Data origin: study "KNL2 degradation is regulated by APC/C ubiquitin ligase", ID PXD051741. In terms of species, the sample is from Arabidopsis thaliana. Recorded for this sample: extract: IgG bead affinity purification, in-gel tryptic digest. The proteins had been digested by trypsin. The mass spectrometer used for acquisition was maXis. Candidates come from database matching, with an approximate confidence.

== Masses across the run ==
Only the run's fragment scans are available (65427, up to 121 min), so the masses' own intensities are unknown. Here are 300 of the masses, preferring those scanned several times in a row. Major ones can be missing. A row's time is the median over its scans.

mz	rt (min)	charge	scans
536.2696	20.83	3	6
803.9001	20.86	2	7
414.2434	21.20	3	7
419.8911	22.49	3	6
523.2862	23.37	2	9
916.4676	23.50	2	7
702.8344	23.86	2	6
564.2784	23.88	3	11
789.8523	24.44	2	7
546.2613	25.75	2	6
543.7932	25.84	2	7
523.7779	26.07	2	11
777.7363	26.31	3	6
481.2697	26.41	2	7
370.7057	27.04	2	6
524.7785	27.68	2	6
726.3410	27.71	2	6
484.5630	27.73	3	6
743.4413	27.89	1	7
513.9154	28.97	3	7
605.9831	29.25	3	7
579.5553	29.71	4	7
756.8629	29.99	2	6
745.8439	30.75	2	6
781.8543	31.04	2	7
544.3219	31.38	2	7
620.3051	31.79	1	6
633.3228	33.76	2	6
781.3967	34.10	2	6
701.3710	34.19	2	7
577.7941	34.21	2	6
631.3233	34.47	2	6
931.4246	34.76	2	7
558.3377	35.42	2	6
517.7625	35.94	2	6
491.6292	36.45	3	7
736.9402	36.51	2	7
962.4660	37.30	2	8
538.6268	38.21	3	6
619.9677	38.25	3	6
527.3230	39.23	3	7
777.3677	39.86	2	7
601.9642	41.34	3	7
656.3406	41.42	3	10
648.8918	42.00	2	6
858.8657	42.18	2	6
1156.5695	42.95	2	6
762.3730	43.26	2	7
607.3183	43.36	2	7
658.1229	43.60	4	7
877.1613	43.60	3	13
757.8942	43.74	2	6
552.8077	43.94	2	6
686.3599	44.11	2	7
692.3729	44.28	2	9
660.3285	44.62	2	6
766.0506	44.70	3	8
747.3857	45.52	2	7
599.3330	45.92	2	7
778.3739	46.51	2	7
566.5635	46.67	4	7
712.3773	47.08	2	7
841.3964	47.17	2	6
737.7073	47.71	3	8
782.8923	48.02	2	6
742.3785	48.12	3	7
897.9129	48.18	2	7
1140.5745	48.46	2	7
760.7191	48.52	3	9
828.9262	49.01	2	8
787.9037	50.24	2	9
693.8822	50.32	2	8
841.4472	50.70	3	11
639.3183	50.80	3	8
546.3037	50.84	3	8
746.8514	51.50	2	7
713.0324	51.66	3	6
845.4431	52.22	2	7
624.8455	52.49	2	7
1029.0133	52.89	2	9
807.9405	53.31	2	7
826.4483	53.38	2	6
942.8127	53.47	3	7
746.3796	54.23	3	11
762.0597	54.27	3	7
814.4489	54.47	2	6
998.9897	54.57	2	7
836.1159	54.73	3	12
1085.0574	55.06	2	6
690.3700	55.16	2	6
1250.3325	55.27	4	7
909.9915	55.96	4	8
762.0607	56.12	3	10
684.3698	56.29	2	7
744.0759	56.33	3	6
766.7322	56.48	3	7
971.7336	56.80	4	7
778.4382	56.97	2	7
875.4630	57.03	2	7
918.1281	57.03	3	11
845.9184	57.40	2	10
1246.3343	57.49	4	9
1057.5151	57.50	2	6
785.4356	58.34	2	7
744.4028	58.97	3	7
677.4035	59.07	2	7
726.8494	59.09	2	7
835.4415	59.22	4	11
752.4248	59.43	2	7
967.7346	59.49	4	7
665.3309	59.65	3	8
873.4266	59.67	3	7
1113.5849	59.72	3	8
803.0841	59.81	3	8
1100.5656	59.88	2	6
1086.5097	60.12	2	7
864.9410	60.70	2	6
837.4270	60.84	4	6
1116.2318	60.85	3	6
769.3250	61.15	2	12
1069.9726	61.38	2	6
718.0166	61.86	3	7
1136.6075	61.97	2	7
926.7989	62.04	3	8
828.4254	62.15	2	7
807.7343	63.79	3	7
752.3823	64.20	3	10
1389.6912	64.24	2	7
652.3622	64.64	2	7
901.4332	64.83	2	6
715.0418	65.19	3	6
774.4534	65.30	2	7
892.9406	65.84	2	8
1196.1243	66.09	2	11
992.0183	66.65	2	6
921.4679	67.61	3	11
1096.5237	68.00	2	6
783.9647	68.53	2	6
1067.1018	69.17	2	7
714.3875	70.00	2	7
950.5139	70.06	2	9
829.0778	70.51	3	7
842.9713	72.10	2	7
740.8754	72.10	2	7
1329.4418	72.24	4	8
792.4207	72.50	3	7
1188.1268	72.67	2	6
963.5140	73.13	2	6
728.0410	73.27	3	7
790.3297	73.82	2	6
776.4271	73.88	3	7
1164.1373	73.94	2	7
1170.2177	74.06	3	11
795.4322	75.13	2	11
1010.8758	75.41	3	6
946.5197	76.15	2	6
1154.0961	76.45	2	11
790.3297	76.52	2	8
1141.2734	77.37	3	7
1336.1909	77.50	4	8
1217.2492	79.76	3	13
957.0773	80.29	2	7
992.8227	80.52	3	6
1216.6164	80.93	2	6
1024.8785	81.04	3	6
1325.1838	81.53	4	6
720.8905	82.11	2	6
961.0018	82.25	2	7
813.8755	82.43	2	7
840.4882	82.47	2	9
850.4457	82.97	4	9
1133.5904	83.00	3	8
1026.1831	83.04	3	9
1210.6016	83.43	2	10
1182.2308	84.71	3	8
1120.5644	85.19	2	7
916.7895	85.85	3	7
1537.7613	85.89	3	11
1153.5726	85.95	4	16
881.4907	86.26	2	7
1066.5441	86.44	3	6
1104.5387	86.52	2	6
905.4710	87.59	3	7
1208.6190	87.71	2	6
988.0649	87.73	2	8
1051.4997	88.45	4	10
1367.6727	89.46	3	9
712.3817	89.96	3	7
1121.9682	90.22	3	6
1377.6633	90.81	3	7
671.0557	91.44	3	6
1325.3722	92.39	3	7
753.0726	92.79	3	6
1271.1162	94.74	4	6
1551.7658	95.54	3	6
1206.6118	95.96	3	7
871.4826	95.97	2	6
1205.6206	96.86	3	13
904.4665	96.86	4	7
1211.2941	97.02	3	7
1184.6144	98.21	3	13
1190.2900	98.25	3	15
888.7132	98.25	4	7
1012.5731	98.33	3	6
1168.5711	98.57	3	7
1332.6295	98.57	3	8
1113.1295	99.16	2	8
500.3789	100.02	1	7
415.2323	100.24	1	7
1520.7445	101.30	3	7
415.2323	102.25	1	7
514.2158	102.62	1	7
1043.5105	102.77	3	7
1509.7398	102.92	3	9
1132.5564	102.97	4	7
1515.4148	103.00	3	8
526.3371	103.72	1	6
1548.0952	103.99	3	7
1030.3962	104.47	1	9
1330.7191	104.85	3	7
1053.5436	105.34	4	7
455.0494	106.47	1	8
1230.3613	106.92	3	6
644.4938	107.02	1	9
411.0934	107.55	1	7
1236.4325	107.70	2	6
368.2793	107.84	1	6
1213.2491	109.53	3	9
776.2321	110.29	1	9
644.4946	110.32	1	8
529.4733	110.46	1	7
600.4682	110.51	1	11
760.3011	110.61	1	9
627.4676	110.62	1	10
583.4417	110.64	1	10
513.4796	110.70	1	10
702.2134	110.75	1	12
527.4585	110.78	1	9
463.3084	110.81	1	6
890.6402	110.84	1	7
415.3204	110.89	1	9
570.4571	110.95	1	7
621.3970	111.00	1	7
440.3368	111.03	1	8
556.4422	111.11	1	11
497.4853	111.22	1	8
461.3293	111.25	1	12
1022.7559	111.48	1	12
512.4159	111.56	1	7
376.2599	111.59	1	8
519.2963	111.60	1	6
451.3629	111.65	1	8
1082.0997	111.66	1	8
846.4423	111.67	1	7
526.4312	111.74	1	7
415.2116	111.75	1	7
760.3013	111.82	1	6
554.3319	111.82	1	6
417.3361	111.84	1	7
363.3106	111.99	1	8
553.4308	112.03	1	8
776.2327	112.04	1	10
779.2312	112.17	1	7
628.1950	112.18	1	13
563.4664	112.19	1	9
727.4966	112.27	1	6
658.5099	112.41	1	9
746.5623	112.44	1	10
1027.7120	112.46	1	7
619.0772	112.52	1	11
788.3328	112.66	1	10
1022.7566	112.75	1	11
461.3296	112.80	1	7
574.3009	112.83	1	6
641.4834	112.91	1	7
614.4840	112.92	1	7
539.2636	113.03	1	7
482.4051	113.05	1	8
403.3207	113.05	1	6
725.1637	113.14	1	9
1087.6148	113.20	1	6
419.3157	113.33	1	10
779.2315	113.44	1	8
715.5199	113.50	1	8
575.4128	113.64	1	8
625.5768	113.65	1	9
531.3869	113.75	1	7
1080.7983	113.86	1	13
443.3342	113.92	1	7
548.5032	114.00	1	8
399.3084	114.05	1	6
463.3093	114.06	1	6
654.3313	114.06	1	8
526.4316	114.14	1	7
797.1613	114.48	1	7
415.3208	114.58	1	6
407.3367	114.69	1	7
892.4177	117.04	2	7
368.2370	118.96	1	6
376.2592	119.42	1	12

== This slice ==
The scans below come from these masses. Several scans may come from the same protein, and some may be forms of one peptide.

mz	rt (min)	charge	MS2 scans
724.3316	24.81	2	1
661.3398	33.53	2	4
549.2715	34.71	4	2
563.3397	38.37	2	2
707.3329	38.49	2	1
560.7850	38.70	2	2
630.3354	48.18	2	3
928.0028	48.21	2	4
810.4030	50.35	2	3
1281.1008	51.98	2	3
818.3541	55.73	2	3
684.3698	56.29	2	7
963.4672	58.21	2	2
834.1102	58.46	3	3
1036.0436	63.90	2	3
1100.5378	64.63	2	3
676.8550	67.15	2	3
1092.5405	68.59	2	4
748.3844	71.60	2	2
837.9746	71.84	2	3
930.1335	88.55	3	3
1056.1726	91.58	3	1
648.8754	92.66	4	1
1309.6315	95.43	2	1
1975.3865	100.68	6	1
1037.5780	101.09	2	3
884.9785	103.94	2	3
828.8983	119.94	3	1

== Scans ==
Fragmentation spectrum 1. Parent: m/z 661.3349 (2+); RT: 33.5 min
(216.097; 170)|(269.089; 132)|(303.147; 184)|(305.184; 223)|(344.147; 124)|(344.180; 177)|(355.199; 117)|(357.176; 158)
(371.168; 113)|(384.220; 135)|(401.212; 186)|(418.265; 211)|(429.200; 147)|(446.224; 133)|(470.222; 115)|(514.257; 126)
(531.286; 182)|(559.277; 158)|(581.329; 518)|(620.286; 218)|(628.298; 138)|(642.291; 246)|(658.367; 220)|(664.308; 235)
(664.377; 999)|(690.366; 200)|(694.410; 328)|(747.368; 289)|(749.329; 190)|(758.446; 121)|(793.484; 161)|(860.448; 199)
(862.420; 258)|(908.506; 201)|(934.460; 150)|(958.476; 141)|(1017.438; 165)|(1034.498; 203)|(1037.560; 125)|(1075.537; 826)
Interpreted peaks: -
Top candidate: unidentified
Part of the spectrum fits: NGNQDVIYLSAK (2+, m/z 661.34): y3 305.184, y4 418.265, y5 581.329, y6 694.410, y7 793.484, y8 908.506

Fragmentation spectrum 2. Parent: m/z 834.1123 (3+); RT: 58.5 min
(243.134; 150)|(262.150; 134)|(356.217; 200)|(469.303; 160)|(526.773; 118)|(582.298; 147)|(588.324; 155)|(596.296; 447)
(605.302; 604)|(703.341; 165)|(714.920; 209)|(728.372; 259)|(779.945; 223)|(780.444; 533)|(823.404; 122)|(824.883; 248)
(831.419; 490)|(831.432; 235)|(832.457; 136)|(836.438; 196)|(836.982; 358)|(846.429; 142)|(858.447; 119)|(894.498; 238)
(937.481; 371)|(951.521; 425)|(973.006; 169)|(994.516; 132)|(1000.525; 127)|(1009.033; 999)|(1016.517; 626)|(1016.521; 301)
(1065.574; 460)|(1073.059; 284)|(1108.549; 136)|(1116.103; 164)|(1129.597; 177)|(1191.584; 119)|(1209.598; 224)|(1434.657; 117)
Interpreted peaks:
y12^2+: 728.372
y14^2+: 858.447
y16^2+: 937.481
y17^2+: 973.006
y18^2+: 1016.517
y19^2+: 1073.059
y20^2+: 1129.597
b2: 243.134
b3: 356.217
b4: 469.303
Top candidate: IELLSASAFLPNEKPNSSQLWR
Estimated probability: 0.90
Runners-up: n/a

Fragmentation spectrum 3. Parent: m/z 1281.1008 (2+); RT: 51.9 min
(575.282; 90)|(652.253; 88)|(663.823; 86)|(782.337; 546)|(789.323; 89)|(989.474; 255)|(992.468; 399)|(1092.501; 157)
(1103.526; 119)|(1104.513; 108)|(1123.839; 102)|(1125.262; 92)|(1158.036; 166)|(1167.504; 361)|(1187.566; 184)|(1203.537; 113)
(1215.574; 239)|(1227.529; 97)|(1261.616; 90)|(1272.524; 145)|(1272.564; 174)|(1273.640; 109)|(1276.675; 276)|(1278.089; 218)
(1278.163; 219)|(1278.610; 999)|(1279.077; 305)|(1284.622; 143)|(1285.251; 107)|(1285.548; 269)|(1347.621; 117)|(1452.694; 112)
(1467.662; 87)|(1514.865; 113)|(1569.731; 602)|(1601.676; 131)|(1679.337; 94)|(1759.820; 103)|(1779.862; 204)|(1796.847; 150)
Interpreted peaks:
y9: 989.474
y11: 1215.574
y14: 1569.731
y16: 1779.862
y20^2+: 1158.036
b6: 782.337
b8: 992.468
Top candidate: FVEENYPLPEQPEPLSEDDSVK
Estimated probability: 0.60
Runners-up: n/a

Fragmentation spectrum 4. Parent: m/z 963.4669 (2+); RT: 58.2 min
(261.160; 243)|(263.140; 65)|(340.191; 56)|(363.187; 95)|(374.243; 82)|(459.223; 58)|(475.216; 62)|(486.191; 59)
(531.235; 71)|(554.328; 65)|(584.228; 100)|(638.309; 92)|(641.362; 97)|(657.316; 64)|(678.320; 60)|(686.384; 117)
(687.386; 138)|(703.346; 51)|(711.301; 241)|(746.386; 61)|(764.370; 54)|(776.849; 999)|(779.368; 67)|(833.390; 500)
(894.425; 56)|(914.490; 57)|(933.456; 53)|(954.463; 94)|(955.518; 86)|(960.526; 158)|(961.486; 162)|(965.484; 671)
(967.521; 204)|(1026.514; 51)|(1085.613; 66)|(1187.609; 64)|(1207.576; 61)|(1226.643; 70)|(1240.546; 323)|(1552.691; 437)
Interpreted peaks:
y3: 363.187
y10: 1240.546
y13: 1552.691
y13^2+: 776.849
y14^2+: 833.390
b2: 261.160
b3: 374.243
b6: 686.384
b5-H2O: 554.328
precursor-H2O^2+: 954.463
internal-PENQD: 584.228
Top candidate: LFLPTNPENQDFFSEK
Estimated probability: 0.90
Runners-up: n/a

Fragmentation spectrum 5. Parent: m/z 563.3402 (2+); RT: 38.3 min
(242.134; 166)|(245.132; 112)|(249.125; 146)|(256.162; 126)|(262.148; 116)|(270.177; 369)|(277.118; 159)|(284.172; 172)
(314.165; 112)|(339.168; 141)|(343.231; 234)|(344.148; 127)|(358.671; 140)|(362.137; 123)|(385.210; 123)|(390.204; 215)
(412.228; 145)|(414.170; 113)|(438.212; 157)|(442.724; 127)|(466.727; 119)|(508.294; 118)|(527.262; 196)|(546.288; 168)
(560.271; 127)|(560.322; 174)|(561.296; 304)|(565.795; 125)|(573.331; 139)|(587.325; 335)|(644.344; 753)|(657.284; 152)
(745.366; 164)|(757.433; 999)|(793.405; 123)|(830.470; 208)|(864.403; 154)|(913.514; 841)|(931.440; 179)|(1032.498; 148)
Interpreted peaks:
y6: 587.325
y7: 644.344
y8: 757.433
y10: 913.514
b3: 270.177
y7-NH3^2+: 314.165
internal-VGV: 256.162
Top candidate: IVGVLGGGQLGR
Estimated probability: 0.90
Runners-up: n/a

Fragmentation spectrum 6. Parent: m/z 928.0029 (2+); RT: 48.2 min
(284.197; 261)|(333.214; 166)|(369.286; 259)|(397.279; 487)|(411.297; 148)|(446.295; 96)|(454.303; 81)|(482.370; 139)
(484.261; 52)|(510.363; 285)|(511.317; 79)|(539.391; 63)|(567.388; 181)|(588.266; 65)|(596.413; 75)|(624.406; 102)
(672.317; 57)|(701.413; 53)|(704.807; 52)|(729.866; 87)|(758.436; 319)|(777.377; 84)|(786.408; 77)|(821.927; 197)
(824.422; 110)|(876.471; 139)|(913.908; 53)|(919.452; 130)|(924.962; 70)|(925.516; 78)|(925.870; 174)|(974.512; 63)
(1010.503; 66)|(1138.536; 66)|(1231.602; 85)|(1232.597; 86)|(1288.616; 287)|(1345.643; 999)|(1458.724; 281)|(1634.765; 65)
Interpreted peaks:
y3: 333.214
y4: 446.295
y7: 701.413
y8: 758.436
y10: 974.512
y12: 1231.602
y13: 1288.616
y14: 1345.643
y15: 1458.724
y15^2+: 729.866
y16^2+: 786.408
y17^2+: 821.927
b3: 284.197
b4: 397.279
b5: 510.363
b6: 567.388
b7: 624.406
a4: 369.286
a5: 482.370
a6: 539.391
a7: 596.413
y12 iso1: 1232.597
Top candidate: IVALIGGPC(cam)SEGPGTIVSK
Estimated probability: 0.99
Runners-up: n/a

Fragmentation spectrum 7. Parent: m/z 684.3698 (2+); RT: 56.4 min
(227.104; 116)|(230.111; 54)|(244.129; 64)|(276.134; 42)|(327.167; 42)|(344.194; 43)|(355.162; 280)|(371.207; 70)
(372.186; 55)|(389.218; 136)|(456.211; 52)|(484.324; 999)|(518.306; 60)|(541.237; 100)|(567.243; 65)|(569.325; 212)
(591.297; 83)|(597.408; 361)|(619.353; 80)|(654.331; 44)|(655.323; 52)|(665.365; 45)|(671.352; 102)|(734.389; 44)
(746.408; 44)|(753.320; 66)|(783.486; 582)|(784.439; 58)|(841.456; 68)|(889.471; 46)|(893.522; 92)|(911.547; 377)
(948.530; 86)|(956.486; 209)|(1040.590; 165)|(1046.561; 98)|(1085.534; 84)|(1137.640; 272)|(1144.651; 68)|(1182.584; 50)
Interpreted peaks:
y4: 484.324
y5: 597.408
y6: 783.486
y7: 911.547
y8: 1040.590
y9: 1137.640
y9^2+: 569.325
b5-H2O: 567.243
b6-H2O: 753.320
internal-PE: 227.104
internal-PEQ: 355.162
internal-TPEQ: 456.211
internal-PEQW: 541.237
Top candidate: ETPEQWIPVLR
Estimated probability: 0.99
Runners-up: n/a

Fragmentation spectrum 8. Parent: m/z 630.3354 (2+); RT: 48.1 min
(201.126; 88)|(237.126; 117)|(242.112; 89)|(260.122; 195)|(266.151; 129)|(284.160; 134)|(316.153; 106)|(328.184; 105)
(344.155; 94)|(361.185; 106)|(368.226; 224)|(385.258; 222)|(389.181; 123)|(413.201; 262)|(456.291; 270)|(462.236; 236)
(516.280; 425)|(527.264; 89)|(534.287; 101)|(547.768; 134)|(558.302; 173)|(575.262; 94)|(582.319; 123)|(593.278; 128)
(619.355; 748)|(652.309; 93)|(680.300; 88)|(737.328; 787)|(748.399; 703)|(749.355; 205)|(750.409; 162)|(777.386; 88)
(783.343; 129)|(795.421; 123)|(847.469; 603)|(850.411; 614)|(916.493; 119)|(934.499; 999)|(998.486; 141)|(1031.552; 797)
Interpreted peaks:
y3: 385.258
y4: 456.291
y5: 619.355
y6: 748.399
y7: 847.469
y8: 934.499
y9: 1031.552
y9^2+: 516.280
b4: 413.201
y3-NH3: 368.226
y8-H2O: 916.493
a2: 201.126
internal-PSV-H2O: 266.151
internal-PSV: 284.160
internal-SVE: 316.153
Top candidate: DIPSVEYAPLR
Estimated probability: 0.99
Runners-up: n/a
Probably mixed in: TGTFLGSMWEK (2+, m/z 628.80): b3 260.122, y3 462.236, y4 593.278, y6 737.328, y7 850.411

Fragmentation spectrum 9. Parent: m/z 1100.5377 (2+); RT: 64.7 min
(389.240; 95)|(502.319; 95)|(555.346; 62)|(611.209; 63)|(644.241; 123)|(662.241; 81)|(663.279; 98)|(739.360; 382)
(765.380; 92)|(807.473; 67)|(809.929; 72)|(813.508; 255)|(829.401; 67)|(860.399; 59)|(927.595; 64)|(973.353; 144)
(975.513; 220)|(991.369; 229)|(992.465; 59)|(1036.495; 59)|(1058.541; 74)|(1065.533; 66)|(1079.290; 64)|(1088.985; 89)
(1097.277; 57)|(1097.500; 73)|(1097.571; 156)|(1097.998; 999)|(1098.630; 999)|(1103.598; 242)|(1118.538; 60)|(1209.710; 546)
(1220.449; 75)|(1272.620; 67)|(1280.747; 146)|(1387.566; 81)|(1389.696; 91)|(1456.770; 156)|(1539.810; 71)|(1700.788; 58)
Interpreted peaks:
y3: 389.240
y4: 502.319
y7: 813.508
y11: 1209.710
y12: 1280.747
b6: 662.241
b9: 991.369
b13: 1387.566
b6-H2O: 644.241
b9-H2O: 973.353
Top candidate: EGDNM(ox)VEEAPADIPTLLELK
Estimated probability: 0.90
Runners-up: n/a

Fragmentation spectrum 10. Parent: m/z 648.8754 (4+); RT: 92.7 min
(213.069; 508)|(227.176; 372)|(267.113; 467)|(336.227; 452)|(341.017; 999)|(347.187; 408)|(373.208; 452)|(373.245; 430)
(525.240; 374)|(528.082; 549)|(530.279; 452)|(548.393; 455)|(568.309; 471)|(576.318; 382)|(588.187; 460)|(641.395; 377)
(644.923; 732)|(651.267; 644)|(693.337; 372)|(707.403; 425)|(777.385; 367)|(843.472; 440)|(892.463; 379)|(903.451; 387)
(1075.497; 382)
Interpreted peaks: -
Top candidate: no reliable match

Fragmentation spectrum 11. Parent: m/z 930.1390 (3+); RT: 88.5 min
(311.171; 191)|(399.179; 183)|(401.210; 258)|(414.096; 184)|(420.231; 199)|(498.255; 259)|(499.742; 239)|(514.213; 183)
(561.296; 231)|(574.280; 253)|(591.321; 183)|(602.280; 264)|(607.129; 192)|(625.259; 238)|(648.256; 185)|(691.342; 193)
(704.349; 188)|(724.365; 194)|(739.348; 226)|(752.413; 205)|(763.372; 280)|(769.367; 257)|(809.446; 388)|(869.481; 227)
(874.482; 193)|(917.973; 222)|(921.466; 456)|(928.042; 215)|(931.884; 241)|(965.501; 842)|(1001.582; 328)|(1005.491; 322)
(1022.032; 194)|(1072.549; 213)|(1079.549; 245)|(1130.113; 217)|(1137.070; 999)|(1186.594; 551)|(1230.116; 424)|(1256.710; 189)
Interpreted peaks:
y17^2+: 965.501
y19^2+: 1072.549
y20^2+: 1137.070
y21^2+: 1186.594
y22^2+: 1230.116
b5-H2O: 498.255
Top candidate: SELSVEDVSELVEIGLQIFHSSENK
Estimated probability: 0.60
Runners-up: n/a

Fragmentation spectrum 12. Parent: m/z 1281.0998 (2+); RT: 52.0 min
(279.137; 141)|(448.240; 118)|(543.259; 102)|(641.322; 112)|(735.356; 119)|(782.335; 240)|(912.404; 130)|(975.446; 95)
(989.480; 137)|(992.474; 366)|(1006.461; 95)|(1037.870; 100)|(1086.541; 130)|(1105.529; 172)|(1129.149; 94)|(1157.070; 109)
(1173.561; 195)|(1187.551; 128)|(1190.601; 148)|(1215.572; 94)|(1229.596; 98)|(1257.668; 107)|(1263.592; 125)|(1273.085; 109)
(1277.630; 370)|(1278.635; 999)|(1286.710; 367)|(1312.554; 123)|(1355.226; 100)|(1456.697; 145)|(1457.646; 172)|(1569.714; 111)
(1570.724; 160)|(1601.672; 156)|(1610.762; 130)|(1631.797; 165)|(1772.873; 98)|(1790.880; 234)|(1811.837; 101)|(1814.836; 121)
Interpreted peaks:
y4: 448.240
y9: 989.480
y11: 1215.572
y14: 1569.714
b6: 782.335
b8: 992.474
b8-NH3: 975.446
y14 iso1: 1570.724
Top candidate: FVEENYPLPEQPEPLSEDDSVK
Estimated probability: 0.60
Runners-up: n/a

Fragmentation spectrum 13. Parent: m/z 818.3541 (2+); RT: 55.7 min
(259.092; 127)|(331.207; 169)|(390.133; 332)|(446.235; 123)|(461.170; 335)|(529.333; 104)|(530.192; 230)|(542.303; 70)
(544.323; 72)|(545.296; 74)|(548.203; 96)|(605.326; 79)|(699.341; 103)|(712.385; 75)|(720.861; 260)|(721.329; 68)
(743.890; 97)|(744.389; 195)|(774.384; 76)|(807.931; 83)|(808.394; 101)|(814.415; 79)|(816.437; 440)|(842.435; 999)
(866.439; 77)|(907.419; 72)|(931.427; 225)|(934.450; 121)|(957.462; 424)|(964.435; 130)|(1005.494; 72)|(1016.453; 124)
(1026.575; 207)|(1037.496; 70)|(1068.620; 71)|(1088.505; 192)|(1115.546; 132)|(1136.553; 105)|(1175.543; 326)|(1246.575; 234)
Interpreted peaks:
y3: 331.207
y4: 446.235
y8: 842.435
y9: 957.462
y10: 1088.505
y11: 1175.543
y12: 1246.575
b2: 259.092
b3: 390.133
b4: 461.170
b5: 548.203
b5-H2O: 530.192
Top candidate: (ac)-SEMASMDPEGIDGVR
Estimated probability: 0.99
Runners-up: n/a

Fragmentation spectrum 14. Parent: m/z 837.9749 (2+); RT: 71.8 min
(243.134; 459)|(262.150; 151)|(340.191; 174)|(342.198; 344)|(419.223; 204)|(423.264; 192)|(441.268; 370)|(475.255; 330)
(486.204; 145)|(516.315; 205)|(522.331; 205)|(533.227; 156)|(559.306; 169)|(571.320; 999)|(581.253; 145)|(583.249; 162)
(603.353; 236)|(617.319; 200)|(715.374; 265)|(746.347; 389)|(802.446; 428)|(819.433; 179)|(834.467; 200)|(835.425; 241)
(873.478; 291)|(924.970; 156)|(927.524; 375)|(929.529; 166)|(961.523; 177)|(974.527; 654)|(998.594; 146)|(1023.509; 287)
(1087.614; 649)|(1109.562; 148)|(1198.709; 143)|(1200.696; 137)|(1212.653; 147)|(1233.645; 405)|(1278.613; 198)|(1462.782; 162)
Interpreted peaks:
y2: 262.150
y5: 603.353
y7: 802.446
y8: 873.478
y9: 974.527
y10: 1087.614
y11: 1200.696
y13: 1462.782
b4: 475.255
Top candidate: IVFDILTAQADLLSR
Estimated probability: 0.99
Runners-up: n/a

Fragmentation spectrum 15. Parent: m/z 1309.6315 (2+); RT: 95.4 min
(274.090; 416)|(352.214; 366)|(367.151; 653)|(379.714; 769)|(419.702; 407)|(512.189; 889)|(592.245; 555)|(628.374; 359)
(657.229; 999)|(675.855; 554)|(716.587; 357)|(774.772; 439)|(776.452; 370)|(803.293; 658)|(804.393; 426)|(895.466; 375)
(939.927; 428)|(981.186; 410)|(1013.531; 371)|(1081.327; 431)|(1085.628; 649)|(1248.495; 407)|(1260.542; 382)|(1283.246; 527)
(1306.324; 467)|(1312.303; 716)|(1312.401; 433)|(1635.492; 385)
Interpreted peaks: -
Top candidate: no reliable match

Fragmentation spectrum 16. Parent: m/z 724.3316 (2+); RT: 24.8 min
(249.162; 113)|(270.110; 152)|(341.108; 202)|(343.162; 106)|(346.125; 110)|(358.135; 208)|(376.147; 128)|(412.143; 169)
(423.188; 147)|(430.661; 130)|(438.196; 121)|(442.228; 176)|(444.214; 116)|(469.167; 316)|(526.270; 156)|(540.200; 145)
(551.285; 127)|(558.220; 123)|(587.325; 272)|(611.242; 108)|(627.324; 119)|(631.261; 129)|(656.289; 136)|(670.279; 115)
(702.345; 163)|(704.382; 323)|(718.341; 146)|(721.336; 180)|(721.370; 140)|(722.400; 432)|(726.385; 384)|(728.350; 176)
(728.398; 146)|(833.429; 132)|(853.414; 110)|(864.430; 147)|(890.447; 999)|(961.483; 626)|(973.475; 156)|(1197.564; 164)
Interpreted peaks:
y6: 704.382
y7: 833.429
y8: 890.447
y9: 961.483
b5: 558.220
b3-H2O: 341.108
b4-H2O: 469.167
b5-H2O: 540.200
internal-ESE: 346.125
internal-DNQ: 358.135
Top candidate: EDNQAGESEEVIK
Estimated probability: 0.90
Runners-up: n/a

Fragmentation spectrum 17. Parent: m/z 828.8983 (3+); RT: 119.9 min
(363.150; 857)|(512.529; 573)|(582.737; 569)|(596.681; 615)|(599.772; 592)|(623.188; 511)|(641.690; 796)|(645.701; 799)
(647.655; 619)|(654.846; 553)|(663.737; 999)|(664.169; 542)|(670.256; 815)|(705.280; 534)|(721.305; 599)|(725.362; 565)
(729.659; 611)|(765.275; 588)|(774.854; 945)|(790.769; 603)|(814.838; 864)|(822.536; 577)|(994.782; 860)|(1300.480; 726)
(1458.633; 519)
Interpreted peaks: -
Top candidate: no confident match

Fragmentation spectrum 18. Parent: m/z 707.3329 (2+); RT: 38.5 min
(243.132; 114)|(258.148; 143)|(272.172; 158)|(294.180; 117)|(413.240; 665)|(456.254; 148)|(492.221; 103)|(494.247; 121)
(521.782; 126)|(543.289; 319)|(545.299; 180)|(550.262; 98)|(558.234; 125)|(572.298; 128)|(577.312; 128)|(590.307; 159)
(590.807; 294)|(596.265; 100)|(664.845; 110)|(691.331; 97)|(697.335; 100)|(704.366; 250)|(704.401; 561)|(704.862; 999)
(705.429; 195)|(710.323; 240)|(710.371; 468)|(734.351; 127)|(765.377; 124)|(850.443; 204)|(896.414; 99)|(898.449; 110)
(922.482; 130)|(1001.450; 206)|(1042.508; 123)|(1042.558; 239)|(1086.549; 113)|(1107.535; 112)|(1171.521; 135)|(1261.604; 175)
Interpreted peaks:
y7: 765.377
y11: 1171.521
b2: 243.132
y11-CH4SO: 1107.535
Top candidate: IEGSFDSGIVDM(ox)K
Estimated probability: 0.60
Runners-up: n/a

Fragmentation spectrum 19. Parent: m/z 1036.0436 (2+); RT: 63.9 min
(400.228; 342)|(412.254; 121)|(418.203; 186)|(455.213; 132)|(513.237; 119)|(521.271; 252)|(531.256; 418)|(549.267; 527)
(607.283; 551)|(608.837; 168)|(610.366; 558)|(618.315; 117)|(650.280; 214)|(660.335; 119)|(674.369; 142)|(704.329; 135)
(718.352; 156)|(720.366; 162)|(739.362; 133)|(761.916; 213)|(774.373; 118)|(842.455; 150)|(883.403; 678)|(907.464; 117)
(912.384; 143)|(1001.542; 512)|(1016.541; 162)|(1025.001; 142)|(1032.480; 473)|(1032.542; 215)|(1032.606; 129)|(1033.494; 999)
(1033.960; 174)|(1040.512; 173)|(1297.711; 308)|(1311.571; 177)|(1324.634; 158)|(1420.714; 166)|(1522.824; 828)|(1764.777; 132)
Interpreted peaks:
y4: 418.203
y6: 618.315
y10: 1016.541
y13: 1297.711
y15: 1522.824
y15^2+: 761.916
b5: 549.267
b7: 774.373
b5-H2O: 531.256
a5: 521.271
Top candidate: SFNSLPQPALLDVASIGADR
Estimated probability: 0.80
Runners-up: n/a

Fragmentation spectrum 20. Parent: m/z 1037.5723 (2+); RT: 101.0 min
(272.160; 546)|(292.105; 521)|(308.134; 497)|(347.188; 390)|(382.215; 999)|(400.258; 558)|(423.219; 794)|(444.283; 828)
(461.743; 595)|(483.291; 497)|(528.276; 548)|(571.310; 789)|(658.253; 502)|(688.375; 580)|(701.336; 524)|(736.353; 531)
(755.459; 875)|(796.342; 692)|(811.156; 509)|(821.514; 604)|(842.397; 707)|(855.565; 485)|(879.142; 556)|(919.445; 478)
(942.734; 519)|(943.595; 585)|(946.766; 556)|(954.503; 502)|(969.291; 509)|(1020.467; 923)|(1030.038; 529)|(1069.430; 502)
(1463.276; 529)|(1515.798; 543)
Interpreted peaks: -
Top candidate: unassigned

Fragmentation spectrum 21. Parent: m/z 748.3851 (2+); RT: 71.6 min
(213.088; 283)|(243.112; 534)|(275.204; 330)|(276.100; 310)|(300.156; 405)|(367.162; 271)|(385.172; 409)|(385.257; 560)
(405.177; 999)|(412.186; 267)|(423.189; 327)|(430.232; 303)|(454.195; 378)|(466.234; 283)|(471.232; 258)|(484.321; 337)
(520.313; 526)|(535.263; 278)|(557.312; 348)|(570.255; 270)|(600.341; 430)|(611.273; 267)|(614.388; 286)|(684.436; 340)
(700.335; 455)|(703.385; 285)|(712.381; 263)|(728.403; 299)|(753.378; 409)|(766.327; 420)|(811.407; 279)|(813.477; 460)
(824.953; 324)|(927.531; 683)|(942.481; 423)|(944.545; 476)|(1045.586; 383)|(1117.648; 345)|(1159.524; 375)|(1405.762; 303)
Interpreted peaks:
y4: 430.232
y6: 600.341
y7: 728.403
y9: 942.481
b4-H2O: 423.189
Top candidate: PLDDIVDQLGGPEK
Estimated probability: 0.65
Runners-up: n/a

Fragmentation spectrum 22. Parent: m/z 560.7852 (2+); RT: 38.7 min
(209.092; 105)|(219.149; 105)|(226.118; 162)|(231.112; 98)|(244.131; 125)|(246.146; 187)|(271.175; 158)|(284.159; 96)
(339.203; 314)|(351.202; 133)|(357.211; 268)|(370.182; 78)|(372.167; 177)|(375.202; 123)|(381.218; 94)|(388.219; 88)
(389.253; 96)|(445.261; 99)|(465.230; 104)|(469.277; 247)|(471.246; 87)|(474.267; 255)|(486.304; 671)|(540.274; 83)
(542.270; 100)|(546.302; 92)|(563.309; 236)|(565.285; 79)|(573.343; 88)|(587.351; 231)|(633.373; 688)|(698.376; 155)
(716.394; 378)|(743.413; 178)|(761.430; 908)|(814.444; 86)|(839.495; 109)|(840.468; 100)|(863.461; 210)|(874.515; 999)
Interpreted peaks:
y3: 375.202
y4: 474.267
y5: 587.351
y6: 716.394
y7: 863.461
Top candidate: GAEFEIVEAR
Estimated probability: 0.99
Runners-up: n/a

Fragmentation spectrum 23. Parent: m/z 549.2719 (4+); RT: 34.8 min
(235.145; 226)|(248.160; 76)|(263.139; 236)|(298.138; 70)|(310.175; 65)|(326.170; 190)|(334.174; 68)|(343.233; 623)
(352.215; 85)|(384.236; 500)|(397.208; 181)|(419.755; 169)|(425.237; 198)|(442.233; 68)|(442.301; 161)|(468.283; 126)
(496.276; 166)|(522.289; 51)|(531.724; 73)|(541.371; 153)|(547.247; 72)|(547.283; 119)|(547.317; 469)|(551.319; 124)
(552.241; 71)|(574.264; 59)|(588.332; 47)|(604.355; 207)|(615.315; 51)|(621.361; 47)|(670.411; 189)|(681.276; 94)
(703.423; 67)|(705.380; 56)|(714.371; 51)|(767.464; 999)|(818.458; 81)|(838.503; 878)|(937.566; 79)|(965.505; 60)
Interpreted peaks: -
Top candidate: no confident match

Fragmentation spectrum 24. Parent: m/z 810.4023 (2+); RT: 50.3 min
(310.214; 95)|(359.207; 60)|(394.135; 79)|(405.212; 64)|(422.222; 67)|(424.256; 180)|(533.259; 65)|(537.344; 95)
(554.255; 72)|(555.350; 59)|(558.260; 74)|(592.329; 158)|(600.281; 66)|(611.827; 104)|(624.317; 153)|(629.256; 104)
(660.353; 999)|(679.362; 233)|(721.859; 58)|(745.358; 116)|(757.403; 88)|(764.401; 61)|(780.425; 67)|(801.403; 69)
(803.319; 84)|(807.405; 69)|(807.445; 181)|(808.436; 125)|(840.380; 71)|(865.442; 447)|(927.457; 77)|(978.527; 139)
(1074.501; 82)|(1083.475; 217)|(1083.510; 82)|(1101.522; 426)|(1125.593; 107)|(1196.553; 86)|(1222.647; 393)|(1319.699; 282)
Interpreted peaks:
y3: 405.212
y7: 745.358
y10: 1074.501
y13^2+: 679.362
precursor-H2O^2+: 801.403
Top candidate: FDAVLDTIGGPETER
Estimated probability: 0.90
Runners-up: n/a

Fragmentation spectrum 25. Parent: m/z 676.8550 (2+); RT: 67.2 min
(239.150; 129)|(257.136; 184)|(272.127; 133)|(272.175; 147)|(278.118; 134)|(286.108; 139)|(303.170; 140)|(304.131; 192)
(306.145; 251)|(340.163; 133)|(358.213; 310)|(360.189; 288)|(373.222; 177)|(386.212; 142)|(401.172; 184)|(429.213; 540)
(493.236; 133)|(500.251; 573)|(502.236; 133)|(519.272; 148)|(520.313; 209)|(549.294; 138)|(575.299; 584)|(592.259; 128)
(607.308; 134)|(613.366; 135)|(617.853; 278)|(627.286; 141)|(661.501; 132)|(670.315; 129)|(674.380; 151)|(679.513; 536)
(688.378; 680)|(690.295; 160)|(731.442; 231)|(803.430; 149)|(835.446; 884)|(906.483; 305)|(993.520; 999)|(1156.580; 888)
Interpreted peaks: -
Top candidate: no confident match

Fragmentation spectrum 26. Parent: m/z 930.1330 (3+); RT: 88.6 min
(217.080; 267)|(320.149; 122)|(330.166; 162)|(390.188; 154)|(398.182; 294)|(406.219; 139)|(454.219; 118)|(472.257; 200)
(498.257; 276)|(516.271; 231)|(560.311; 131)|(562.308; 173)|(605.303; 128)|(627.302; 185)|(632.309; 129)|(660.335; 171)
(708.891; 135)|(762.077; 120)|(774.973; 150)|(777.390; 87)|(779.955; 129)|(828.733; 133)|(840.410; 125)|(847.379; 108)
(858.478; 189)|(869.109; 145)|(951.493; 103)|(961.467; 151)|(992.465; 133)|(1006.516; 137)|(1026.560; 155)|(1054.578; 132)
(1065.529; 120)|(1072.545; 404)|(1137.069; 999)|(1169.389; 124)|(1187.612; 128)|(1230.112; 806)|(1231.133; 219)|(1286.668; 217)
Interpreted peaks:
y8: 961.467
y19^2+: 1072.545
y20^2+: 1137.069
y22^2+: 1230.112
y23^2+: 1286.668
b2: 217.080
b3: 330.166
b5: 516.271
y18-NH3^2+: 1006.516
b5-H2O: 498.257
b6-H2O: 627.302
Top candidate: SELSVEDVSELVEIGLQIFHSSENK
Estimated probability: 0.60
Runners-up: n/a

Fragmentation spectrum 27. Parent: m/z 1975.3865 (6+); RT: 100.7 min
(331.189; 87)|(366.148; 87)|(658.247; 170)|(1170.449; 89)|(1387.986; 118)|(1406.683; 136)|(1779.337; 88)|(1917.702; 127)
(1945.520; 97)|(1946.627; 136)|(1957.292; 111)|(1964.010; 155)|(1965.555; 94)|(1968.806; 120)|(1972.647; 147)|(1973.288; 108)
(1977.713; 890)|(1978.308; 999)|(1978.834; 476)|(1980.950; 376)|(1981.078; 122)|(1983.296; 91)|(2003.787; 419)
Interpreted peaks: -
Top candidate: no reliable match

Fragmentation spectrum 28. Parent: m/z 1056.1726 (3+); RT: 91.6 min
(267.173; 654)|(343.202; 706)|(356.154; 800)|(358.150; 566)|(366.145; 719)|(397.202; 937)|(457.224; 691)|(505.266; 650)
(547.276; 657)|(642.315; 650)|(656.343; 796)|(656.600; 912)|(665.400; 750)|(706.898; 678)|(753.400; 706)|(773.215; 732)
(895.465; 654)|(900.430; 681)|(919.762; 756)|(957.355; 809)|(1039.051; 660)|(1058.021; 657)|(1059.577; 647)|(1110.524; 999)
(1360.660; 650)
Interpreted peaks: -
Top candidate: not identified

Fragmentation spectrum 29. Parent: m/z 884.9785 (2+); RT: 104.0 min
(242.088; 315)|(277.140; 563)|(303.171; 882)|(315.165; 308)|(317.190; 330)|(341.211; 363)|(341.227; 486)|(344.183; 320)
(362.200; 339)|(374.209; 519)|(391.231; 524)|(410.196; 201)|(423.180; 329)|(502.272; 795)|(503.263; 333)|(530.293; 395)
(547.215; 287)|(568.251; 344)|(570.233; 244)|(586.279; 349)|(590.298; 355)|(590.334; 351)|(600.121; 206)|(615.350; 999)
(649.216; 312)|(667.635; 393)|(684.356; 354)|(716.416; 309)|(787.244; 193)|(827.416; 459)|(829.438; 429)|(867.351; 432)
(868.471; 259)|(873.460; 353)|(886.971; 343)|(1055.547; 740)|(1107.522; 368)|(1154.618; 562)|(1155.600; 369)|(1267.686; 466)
Interpreted peaks: -
Top candidate: unknown

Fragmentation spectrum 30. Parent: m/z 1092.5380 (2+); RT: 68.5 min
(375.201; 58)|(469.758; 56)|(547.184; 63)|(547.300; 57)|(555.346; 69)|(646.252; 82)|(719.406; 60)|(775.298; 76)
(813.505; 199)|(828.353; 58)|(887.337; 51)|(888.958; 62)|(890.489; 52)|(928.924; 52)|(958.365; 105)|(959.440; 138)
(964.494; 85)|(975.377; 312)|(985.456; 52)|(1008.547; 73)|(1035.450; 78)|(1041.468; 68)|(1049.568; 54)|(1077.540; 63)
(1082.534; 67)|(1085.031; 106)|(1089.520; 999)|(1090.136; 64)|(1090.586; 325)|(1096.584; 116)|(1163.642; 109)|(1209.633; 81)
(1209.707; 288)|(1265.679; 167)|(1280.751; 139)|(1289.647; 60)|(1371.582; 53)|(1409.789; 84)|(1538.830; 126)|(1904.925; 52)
Against scan 9, this peptide measures about 16.00 Da lighter. The peaks in common include that scan's y7, y11 and y12. Moved by the same mass: scan 9's b6 to 646.252, b9 to 975.377, b13 to 1371.582.
Interpreted peaks:
y7: 813.505
y11: 1209.707
y12: 1280.751
y13: 1409.789
y14: 1538.830
b5: 547.184
b6: 646.252
b7: 775.298
b9: 975.377
b13: 1371.582
Top candidate: EGDNMVEEAPADIPTLLELK
Estimated probability: 0.90
Runners-up: n/a

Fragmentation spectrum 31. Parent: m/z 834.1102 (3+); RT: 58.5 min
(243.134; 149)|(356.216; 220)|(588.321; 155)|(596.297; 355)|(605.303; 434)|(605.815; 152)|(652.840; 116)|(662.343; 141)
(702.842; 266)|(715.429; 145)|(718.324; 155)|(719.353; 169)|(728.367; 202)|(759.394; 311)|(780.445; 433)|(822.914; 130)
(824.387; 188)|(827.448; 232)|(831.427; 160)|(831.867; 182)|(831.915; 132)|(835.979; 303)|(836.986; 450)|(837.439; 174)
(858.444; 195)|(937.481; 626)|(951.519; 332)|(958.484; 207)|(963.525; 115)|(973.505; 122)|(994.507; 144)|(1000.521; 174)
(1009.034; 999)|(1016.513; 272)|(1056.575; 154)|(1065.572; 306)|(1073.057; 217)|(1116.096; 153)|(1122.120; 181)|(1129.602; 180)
The same precursor as scan 2 and at about the same time. The peaks in common include that scan's b2, b3, y12^2+, y14^2+, y16^2+, y18^2+, y19^2+ and y20^2+.
Interpreted peaks:
y12^2+: 728.367
y14^2+: 858.444
y16^2+: 937.481
y18^2+: 1016.513
y19^2+: 1073.057
y20^2+: 1129.602
b2: 243.134
b3: 356.216
Top candidate: IELLSASAFLPNEKPNSSQLWR
Estimated probability: 0.90
Runners-up: n/a

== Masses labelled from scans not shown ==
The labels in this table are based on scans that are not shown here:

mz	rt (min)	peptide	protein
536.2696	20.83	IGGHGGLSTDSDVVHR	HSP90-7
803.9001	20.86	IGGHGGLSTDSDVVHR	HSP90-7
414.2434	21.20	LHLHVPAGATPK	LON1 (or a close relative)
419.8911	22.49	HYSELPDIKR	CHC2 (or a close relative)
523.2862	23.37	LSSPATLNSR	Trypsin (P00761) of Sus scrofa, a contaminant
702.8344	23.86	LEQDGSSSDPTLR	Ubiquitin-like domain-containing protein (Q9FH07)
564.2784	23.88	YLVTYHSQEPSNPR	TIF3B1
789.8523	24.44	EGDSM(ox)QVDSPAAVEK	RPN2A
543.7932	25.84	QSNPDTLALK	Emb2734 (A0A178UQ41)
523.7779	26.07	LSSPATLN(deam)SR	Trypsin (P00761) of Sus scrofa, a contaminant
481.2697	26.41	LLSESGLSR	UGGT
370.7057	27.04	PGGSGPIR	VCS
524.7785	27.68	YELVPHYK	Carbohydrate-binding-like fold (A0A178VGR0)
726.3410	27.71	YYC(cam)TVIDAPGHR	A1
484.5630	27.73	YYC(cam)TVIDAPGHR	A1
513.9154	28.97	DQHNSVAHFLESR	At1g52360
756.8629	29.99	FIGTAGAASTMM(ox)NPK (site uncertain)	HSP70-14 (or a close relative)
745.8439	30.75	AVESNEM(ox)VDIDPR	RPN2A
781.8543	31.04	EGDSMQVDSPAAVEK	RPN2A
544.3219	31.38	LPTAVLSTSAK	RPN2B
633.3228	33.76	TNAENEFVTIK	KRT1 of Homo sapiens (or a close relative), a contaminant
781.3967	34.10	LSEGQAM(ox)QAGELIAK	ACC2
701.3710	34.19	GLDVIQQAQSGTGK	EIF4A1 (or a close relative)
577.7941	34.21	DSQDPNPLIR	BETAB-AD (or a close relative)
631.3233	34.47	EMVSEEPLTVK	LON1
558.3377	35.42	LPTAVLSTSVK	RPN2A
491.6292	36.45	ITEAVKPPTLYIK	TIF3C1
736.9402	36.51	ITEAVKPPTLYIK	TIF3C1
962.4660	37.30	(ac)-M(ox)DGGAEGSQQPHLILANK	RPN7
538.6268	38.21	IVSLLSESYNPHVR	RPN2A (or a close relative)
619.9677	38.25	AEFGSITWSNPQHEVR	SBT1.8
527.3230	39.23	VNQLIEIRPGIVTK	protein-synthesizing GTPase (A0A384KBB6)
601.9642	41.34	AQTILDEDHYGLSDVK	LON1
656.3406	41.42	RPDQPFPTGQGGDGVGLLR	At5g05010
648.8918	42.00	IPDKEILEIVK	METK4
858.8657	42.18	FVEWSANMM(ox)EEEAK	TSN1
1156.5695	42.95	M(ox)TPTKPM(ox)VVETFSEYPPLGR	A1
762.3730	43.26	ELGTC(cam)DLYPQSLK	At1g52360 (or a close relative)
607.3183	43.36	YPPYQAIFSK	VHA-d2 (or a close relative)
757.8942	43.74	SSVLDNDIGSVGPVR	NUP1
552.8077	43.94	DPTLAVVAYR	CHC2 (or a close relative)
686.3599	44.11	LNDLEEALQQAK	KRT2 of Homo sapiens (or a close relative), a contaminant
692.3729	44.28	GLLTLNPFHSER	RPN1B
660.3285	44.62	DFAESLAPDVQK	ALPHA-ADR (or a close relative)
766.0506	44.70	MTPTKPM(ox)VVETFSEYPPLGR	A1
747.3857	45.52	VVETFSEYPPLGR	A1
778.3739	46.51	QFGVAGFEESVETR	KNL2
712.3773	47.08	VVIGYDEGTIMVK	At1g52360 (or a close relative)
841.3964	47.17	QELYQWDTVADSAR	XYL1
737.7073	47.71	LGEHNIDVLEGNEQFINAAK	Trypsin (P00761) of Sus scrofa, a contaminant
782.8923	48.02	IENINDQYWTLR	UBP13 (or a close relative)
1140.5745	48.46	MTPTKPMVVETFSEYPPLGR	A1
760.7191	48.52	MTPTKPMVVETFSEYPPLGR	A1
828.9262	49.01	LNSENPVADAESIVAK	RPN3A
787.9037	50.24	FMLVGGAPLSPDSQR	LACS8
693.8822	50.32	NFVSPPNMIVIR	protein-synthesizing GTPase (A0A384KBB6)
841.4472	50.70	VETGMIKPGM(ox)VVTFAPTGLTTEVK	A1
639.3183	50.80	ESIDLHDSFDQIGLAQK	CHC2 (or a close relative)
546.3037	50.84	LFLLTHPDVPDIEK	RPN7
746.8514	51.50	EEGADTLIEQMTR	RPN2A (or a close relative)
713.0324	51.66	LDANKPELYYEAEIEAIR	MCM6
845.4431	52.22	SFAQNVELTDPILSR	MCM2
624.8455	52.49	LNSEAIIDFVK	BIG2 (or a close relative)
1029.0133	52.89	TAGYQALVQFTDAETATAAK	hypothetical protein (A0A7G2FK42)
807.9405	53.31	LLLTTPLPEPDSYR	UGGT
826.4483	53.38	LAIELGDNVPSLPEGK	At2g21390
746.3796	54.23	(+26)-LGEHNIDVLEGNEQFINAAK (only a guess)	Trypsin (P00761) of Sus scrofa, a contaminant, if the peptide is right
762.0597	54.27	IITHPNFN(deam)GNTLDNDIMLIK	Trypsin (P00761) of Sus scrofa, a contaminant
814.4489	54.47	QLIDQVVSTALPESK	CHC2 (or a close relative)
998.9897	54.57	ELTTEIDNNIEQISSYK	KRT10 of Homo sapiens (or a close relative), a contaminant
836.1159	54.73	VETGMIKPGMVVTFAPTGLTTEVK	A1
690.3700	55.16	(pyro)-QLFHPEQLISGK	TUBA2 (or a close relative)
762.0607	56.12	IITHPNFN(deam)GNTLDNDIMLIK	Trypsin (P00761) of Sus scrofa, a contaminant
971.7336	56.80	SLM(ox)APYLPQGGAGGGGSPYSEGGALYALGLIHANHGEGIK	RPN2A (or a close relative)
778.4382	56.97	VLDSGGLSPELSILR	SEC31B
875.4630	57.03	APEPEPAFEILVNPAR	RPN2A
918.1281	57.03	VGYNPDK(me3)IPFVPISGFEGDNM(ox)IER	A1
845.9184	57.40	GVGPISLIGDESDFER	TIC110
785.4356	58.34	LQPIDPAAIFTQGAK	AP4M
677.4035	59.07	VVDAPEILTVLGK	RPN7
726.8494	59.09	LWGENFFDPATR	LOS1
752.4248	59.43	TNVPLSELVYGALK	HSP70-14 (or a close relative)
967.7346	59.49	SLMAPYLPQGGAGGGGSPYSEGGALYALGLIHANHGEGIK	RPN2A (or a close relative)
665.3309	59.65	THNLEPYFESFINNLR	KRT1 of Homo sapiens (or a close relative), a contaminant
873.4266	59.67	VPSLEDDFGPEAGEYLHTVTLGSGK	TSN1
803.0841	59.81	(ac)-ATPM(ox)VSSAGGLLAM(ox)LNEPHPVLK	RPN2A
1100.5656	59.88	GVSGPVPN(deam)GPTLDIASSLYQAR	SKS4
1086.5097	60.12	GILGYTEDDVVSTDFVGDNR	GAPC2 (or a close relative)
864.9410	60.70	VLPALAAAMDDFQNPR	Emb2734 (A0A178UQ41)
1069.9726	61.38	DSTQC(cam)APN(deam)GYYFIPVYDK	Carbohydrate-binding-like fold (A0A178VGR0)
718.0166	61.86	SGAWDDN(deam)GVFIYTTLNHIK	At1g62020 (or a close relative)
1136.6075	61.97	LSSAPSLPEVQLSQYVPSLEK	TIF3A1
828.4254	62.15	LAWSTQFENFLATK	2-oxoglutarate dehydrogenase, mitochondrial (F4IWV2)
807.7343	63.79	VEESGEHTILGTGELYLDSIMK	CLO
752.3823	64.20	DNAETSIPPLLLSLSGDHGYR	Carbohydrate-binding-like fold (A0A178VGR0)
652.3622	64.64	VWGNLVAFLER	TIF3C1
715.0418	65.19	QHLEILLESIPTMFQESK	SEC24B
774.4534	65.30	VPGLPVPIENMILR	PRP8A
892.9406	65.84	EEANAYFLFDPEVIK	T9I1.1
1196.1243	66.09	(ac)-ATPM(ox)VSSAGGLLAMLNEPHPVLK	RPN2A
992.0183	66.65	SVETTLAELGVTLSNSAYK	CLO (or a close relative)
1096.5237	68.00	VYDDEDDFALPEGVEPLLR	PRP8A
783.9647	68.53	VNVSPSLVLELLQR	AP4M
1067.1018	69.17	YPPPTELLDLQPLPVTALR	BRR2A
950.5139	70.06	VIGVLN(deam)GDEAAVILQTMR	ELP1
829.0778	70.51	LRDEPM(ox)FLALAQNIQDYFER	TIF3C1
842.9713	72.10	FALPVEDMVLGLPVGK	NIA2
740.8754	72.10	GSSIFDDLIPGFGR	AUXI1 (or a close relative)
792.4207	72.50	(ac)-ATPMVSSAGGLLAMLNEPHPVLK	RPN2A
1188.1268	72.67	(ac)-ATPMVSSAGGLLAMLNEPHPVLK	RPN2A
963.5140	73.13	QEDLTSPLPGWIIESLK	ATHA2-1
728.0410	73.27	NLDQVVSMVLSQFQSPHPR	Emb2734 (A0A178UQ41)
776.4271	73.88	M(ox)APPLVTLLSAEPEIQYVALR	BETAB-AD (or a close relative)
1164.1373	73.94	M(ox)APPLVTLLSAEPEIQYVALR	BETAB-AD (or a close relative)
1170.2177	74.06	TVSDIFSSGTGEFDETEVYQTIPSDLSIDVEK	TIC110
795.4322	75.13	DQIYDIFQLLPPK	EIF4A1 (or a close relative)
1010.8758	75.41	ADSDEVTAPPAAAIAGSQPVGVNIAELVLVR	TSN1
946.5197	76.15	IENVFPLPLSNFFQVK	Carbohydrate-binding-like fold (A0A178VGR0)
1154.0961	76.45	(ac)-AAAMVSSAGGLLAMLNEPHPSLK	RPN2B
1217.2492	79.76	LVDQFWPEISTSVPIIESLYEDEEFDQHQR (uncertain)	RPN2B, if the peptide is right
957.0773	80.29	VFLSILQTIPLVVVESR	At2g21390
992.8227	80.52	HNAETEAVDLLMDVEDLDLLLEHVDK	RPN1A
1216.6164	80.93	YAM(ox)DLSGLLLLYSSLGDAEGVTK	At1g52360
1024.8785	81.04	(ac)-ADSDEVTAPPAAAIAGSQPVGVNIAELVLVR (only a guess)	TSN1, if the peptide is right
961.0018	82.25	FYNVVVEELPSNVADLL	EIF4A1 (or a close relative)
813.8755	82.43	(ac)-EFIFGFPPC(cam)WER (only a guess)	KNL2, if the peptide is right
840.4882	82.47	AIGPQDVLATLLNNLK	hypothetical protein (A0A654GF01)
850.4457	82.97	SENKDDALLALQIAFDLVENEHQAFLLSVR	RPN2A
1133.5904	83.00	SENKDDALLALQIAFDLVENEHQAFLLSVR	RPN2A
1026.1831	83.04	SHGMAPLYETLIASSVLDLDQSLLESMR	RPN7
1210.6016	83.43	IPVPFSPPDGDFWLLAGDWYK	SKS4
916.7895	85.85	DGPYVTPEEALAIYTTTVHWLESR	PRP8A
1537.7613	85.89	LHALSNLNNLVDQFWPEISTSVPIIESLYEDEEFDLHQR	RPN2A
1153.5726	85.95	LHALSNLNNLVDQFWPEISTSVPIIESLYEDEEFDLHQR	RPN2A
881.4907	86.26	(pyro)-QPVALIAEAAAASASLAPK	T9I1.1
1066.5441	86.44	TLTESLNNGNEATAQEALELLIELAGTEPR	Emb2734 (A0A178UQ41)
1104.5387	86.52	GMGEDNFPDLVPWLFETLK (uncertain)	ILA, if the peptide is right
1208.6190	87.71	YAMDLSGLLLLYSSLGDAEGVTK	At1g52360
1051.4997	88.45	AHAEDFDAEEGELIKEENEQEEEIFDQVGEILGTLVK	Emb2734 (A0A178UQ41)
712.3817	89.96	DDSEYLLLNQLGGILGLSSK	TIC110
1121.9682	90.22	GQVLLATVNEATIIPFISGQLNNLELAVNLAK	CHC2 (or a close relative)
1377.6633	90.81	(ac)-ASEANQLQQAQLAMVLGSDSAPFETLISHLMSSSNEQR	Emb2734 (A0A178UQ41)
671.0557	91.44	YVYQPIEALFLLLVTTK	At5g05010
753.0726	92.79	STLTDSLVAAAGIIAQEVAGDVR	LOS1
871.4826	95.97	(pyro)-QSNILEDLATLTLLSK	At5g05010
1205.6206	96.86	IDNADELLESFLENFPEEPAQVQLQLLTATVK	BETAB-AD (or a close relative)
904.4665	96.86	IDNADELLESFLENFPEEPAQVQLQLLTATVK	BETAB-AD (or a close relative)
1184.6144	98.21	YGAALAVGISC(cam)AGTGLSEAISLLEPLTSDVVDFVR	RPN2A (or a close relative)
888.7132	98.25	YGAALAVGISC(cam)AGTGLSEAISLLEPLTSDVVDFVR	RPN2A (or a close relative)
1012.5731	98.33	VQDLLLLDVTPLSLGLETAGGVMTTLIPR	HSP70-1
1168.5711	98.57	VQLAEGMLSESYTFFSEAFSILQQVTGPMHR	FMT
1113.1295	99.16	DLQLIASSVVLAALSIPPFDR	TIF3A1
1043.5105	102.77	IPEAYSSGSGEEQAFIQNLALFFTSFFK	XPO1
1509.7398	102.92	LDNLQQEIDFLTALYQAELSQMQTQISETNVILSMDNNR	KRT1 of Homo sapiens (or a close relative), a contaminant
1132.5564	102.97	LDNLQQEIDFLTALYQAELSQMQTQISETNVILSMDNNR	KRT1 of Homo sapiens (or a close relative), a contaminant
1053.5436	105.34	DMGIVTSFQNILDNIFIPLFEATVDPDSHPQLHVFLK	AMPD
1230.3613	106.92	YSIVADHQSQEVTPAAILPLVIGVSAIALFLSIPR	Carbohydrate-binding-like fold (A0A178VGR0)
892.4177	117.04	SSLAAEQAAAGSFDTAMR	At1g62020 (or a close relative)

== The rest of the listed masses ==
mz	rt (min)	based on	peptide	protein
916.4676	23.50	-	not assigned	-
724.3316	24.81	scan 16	EDNQAGESEEVIK	STL2P
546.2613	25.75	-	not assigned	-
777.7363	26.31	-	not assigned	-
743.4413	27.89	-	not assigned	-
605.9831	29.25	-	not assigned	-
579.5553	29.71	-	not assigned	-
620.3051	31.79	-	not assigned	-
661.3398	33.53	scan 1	not assigned	-
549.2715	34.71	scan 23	not assigned	-
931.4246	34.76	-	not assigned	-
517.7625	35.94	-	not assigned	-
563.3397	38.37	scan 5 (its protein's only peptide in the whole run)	IVGVLGGGQLGR	phosphoribosylaminoimidazole carboxylase (O80937) (rests on one peptide)
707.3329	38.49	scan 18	IEGSFDSGIVDM(ox)K (uncertain)	FGT1, if the peptide is right
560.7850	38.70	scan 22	GAEFEIVEAR	FGT1
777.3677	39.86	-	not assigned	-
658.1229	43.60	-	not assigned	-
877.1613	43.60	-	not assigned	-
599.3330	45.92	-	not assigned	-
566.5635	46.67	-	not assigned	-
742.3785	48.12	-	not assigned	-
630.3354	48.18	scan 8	DIPSVEYAPLR	SEC23B
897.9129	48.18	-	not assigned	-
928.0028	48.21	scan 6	IVALIGGPC(cam)SEGPGTIVSK	SEC23B
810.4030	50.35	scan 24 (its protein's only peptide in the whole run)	FDAVLDTIGGPETER	Zinc-binding dehydrogenase, putative (Q8LBA4) (rests on one peptide)
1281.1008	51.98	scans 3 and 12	FVEENYPLPEQPEPLSEDDSVK (uncertain)	FGT1, if the peptide is right
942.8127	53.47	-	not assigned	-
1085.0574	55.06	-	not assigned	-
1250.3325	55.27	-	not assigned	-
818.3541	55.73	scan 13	(ac)-SEMASMDPEGIDGVR	SEC23B
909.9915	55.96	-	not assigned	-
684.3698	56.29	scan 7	ETPEQWIPVLR	RPN5A
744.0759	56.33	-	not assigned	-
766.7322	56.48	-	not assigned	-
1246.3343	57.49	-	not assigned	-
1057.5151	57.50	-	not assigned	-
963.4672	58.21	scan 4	LFLPTNPENQDFFSEK	PA200
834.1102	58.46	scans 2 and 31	IELLSASAFLPNEKPNSSQLWR	FGT1
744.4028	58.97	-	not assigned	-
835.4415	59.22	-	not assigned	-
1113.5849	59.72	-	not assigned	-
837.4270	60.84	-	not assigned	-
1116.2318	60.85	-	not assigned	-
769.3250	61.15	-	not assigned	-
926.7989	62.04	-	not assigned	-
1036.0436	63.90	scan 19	SFNSLPQPALLDVASIGADR (uncertain)	SEC23B, if the peptide is right
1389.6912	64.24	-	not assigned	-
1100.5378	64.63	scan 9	EGDNM(ox)VEEAPADIPTLLELK	RPN5A
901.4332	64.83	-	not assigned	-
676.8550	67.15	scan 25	not assigned	-
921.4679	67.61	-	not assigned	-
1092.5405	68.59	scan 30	EGDNMVEEAPADIPTLLELK	RPN5A
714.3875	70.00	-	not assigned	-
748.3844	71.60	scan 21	PLDDIVDQLGGPEK (uncertain)	FGT1, if the peptide is right
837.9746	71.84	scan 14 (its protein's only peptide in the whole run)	IVFDILTAQADLLSR	Nucleoporin (A0A178UWW7) (rests on one peptide)
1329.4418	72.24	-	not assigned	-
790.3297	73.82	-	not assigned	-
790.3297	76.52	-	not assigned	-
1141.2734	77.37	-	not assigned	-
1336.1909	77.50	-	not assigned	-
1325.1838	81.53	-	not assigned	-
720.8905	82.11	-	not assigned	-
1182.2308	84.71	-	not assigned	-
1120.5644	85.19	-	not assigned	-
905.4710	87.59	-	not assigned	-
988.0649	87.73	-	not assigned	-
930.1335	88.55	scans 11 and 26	SELSVEDVSELVEIGLQIFHSSENK (uncertain)	PA200, if the peptide is right
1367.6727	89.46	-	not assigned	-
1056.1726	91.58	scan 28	not assigned	-
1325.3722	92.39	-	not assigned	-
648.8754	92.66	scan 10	not assigned	-
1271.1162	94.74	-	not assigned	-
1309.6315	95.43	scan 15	not assigned	-
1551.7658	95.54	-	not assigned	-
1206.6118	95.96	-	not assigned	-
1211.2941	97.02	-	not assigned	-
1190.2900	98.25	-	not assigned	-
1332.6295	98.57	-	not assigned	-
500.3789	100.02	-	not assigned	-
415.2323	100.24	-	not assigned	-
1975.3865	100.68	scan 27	not assigned	-
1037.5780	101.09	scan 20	not assigned	-
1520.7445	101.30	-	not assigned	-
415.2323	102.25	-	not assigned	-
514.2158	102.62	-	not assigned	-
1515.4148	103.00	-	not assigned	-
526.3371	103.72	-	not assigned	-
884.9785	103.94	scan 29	not assigned	-
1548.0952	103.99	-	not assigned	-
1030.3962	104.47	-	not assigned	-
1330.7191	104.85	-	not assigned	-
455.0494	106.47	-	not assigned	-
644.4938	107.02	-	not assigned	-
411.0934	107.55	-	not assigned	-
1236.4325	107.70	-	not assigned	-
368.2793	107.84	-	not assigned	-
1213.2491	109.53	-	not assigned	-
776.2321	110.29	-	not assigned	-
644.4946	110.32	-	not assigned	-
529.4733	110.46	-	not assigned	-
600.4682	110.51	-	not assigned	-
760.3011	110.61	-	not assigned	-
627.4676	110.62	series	likely a PEG-type polymer or detergent, in a series with steps of C2H4O	-
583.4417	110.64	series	likely a PEG-type polymer or detergent, in a series with steps of C2H4O	-
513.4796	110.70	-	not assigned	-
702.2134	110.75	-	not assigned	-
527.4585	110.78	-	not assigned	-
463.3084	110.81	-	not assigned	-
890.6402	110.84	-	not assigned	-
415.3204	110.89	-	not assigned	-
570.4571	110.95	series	likely a PEG-type polymer or detergent, in a series with steps of C2H4O	-
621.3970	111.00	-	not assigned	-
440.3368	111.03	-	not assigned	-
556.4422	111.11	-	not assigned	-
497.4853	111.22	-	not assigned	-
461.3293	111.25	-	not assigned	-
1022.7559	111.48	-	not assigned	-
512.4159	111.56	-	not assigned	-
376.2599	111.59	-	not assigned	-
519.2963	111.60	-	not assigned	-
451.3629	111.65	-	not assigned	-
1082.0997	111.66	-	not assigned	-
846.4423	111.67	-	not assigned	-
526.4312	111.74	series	likely a PEG-type polymer or detergent, in a series with steps of C2H4O	-
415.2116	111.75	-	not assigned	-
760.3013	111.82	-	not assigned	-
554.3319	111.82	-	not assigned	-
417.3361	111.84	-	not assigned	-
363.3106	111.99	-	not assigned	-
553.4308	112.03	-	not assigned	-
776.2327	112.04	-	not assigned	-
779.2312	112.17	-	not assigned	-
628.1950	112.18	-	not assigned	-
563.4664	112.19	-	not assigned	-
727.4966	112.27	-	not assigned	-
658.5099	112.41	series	likely a PEG-type polymer or detergent, in a series with steps of C2H4O	-
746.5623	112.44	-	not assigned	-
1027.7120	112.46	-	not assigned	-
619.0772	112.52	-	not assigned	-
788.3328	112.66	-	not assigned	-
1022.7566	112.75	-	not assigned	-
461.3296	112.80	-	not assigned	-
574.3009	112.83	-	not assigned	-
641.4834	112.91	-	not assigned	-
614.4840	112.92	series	likely a PEG-type polymer or detergent, in a series with steps of C2H4O	-
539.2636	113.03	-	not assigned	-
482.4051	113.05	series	likely a PEG-type polymer or detergent, in a series with steps of C2H4O	-
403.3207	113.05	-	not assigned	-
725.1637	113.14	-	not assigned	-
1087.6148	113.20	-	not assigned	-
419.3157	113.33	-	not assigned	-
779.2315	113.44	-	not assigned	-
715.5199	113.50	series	likely a PEG-type polymer or detergent, in a series with steps of C2H4O	-
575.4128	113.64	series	likely a PEG-type polymer or detergent, in a series with steps of C2H4O	-
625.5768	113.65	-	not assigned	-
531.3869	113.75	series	likely a PEG-type polymer or detergent, in a series with steps of C2H4O	-
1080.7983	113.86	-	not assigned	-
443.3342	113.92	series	likely a PEG-type polymer or detergent, in a series with steps of C2H4O	-
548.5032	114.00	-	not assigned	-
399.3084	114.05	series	likely a PEG-type polymer or detergent, in a series with steps of C2H4O	-
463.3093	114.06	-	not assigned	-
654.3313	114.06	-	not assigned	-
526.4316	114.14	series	likely a PEG-type polymer or detergent, in a series with steps of C2H4O	-
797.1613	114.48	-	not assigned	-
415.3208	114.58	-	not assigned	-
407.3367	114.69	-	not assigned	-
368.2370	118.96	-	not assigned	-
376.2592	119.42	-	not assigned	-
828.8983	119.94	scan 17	not assigned	-

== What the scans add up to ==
- Scans 2, 22 and 31: 2 peptides of Protein FORGETTER 1 (FGT1, F4IF36). These scans cover residues 494-503 and 524-545 of its 1295 residues. Scans 3, 12, 18 and 21 may belong here too.
- Scans 6, 8 and 13: 3 peptides of Protein transport protein SEC23 B (SEC23B, Q8H0S3). These scans cover residues 2-16, 48-58 and 306-324 of its 783 residues. Scan 19 may belong here too.
- Scans 7, 9 and 30: 2 peptides of 26S proteasome non-ATPase regulatory subunit 12 homolog A (RPN5A, Q9FIB6). These scans cover residues 194-213 and 248-258 of its 442 residues.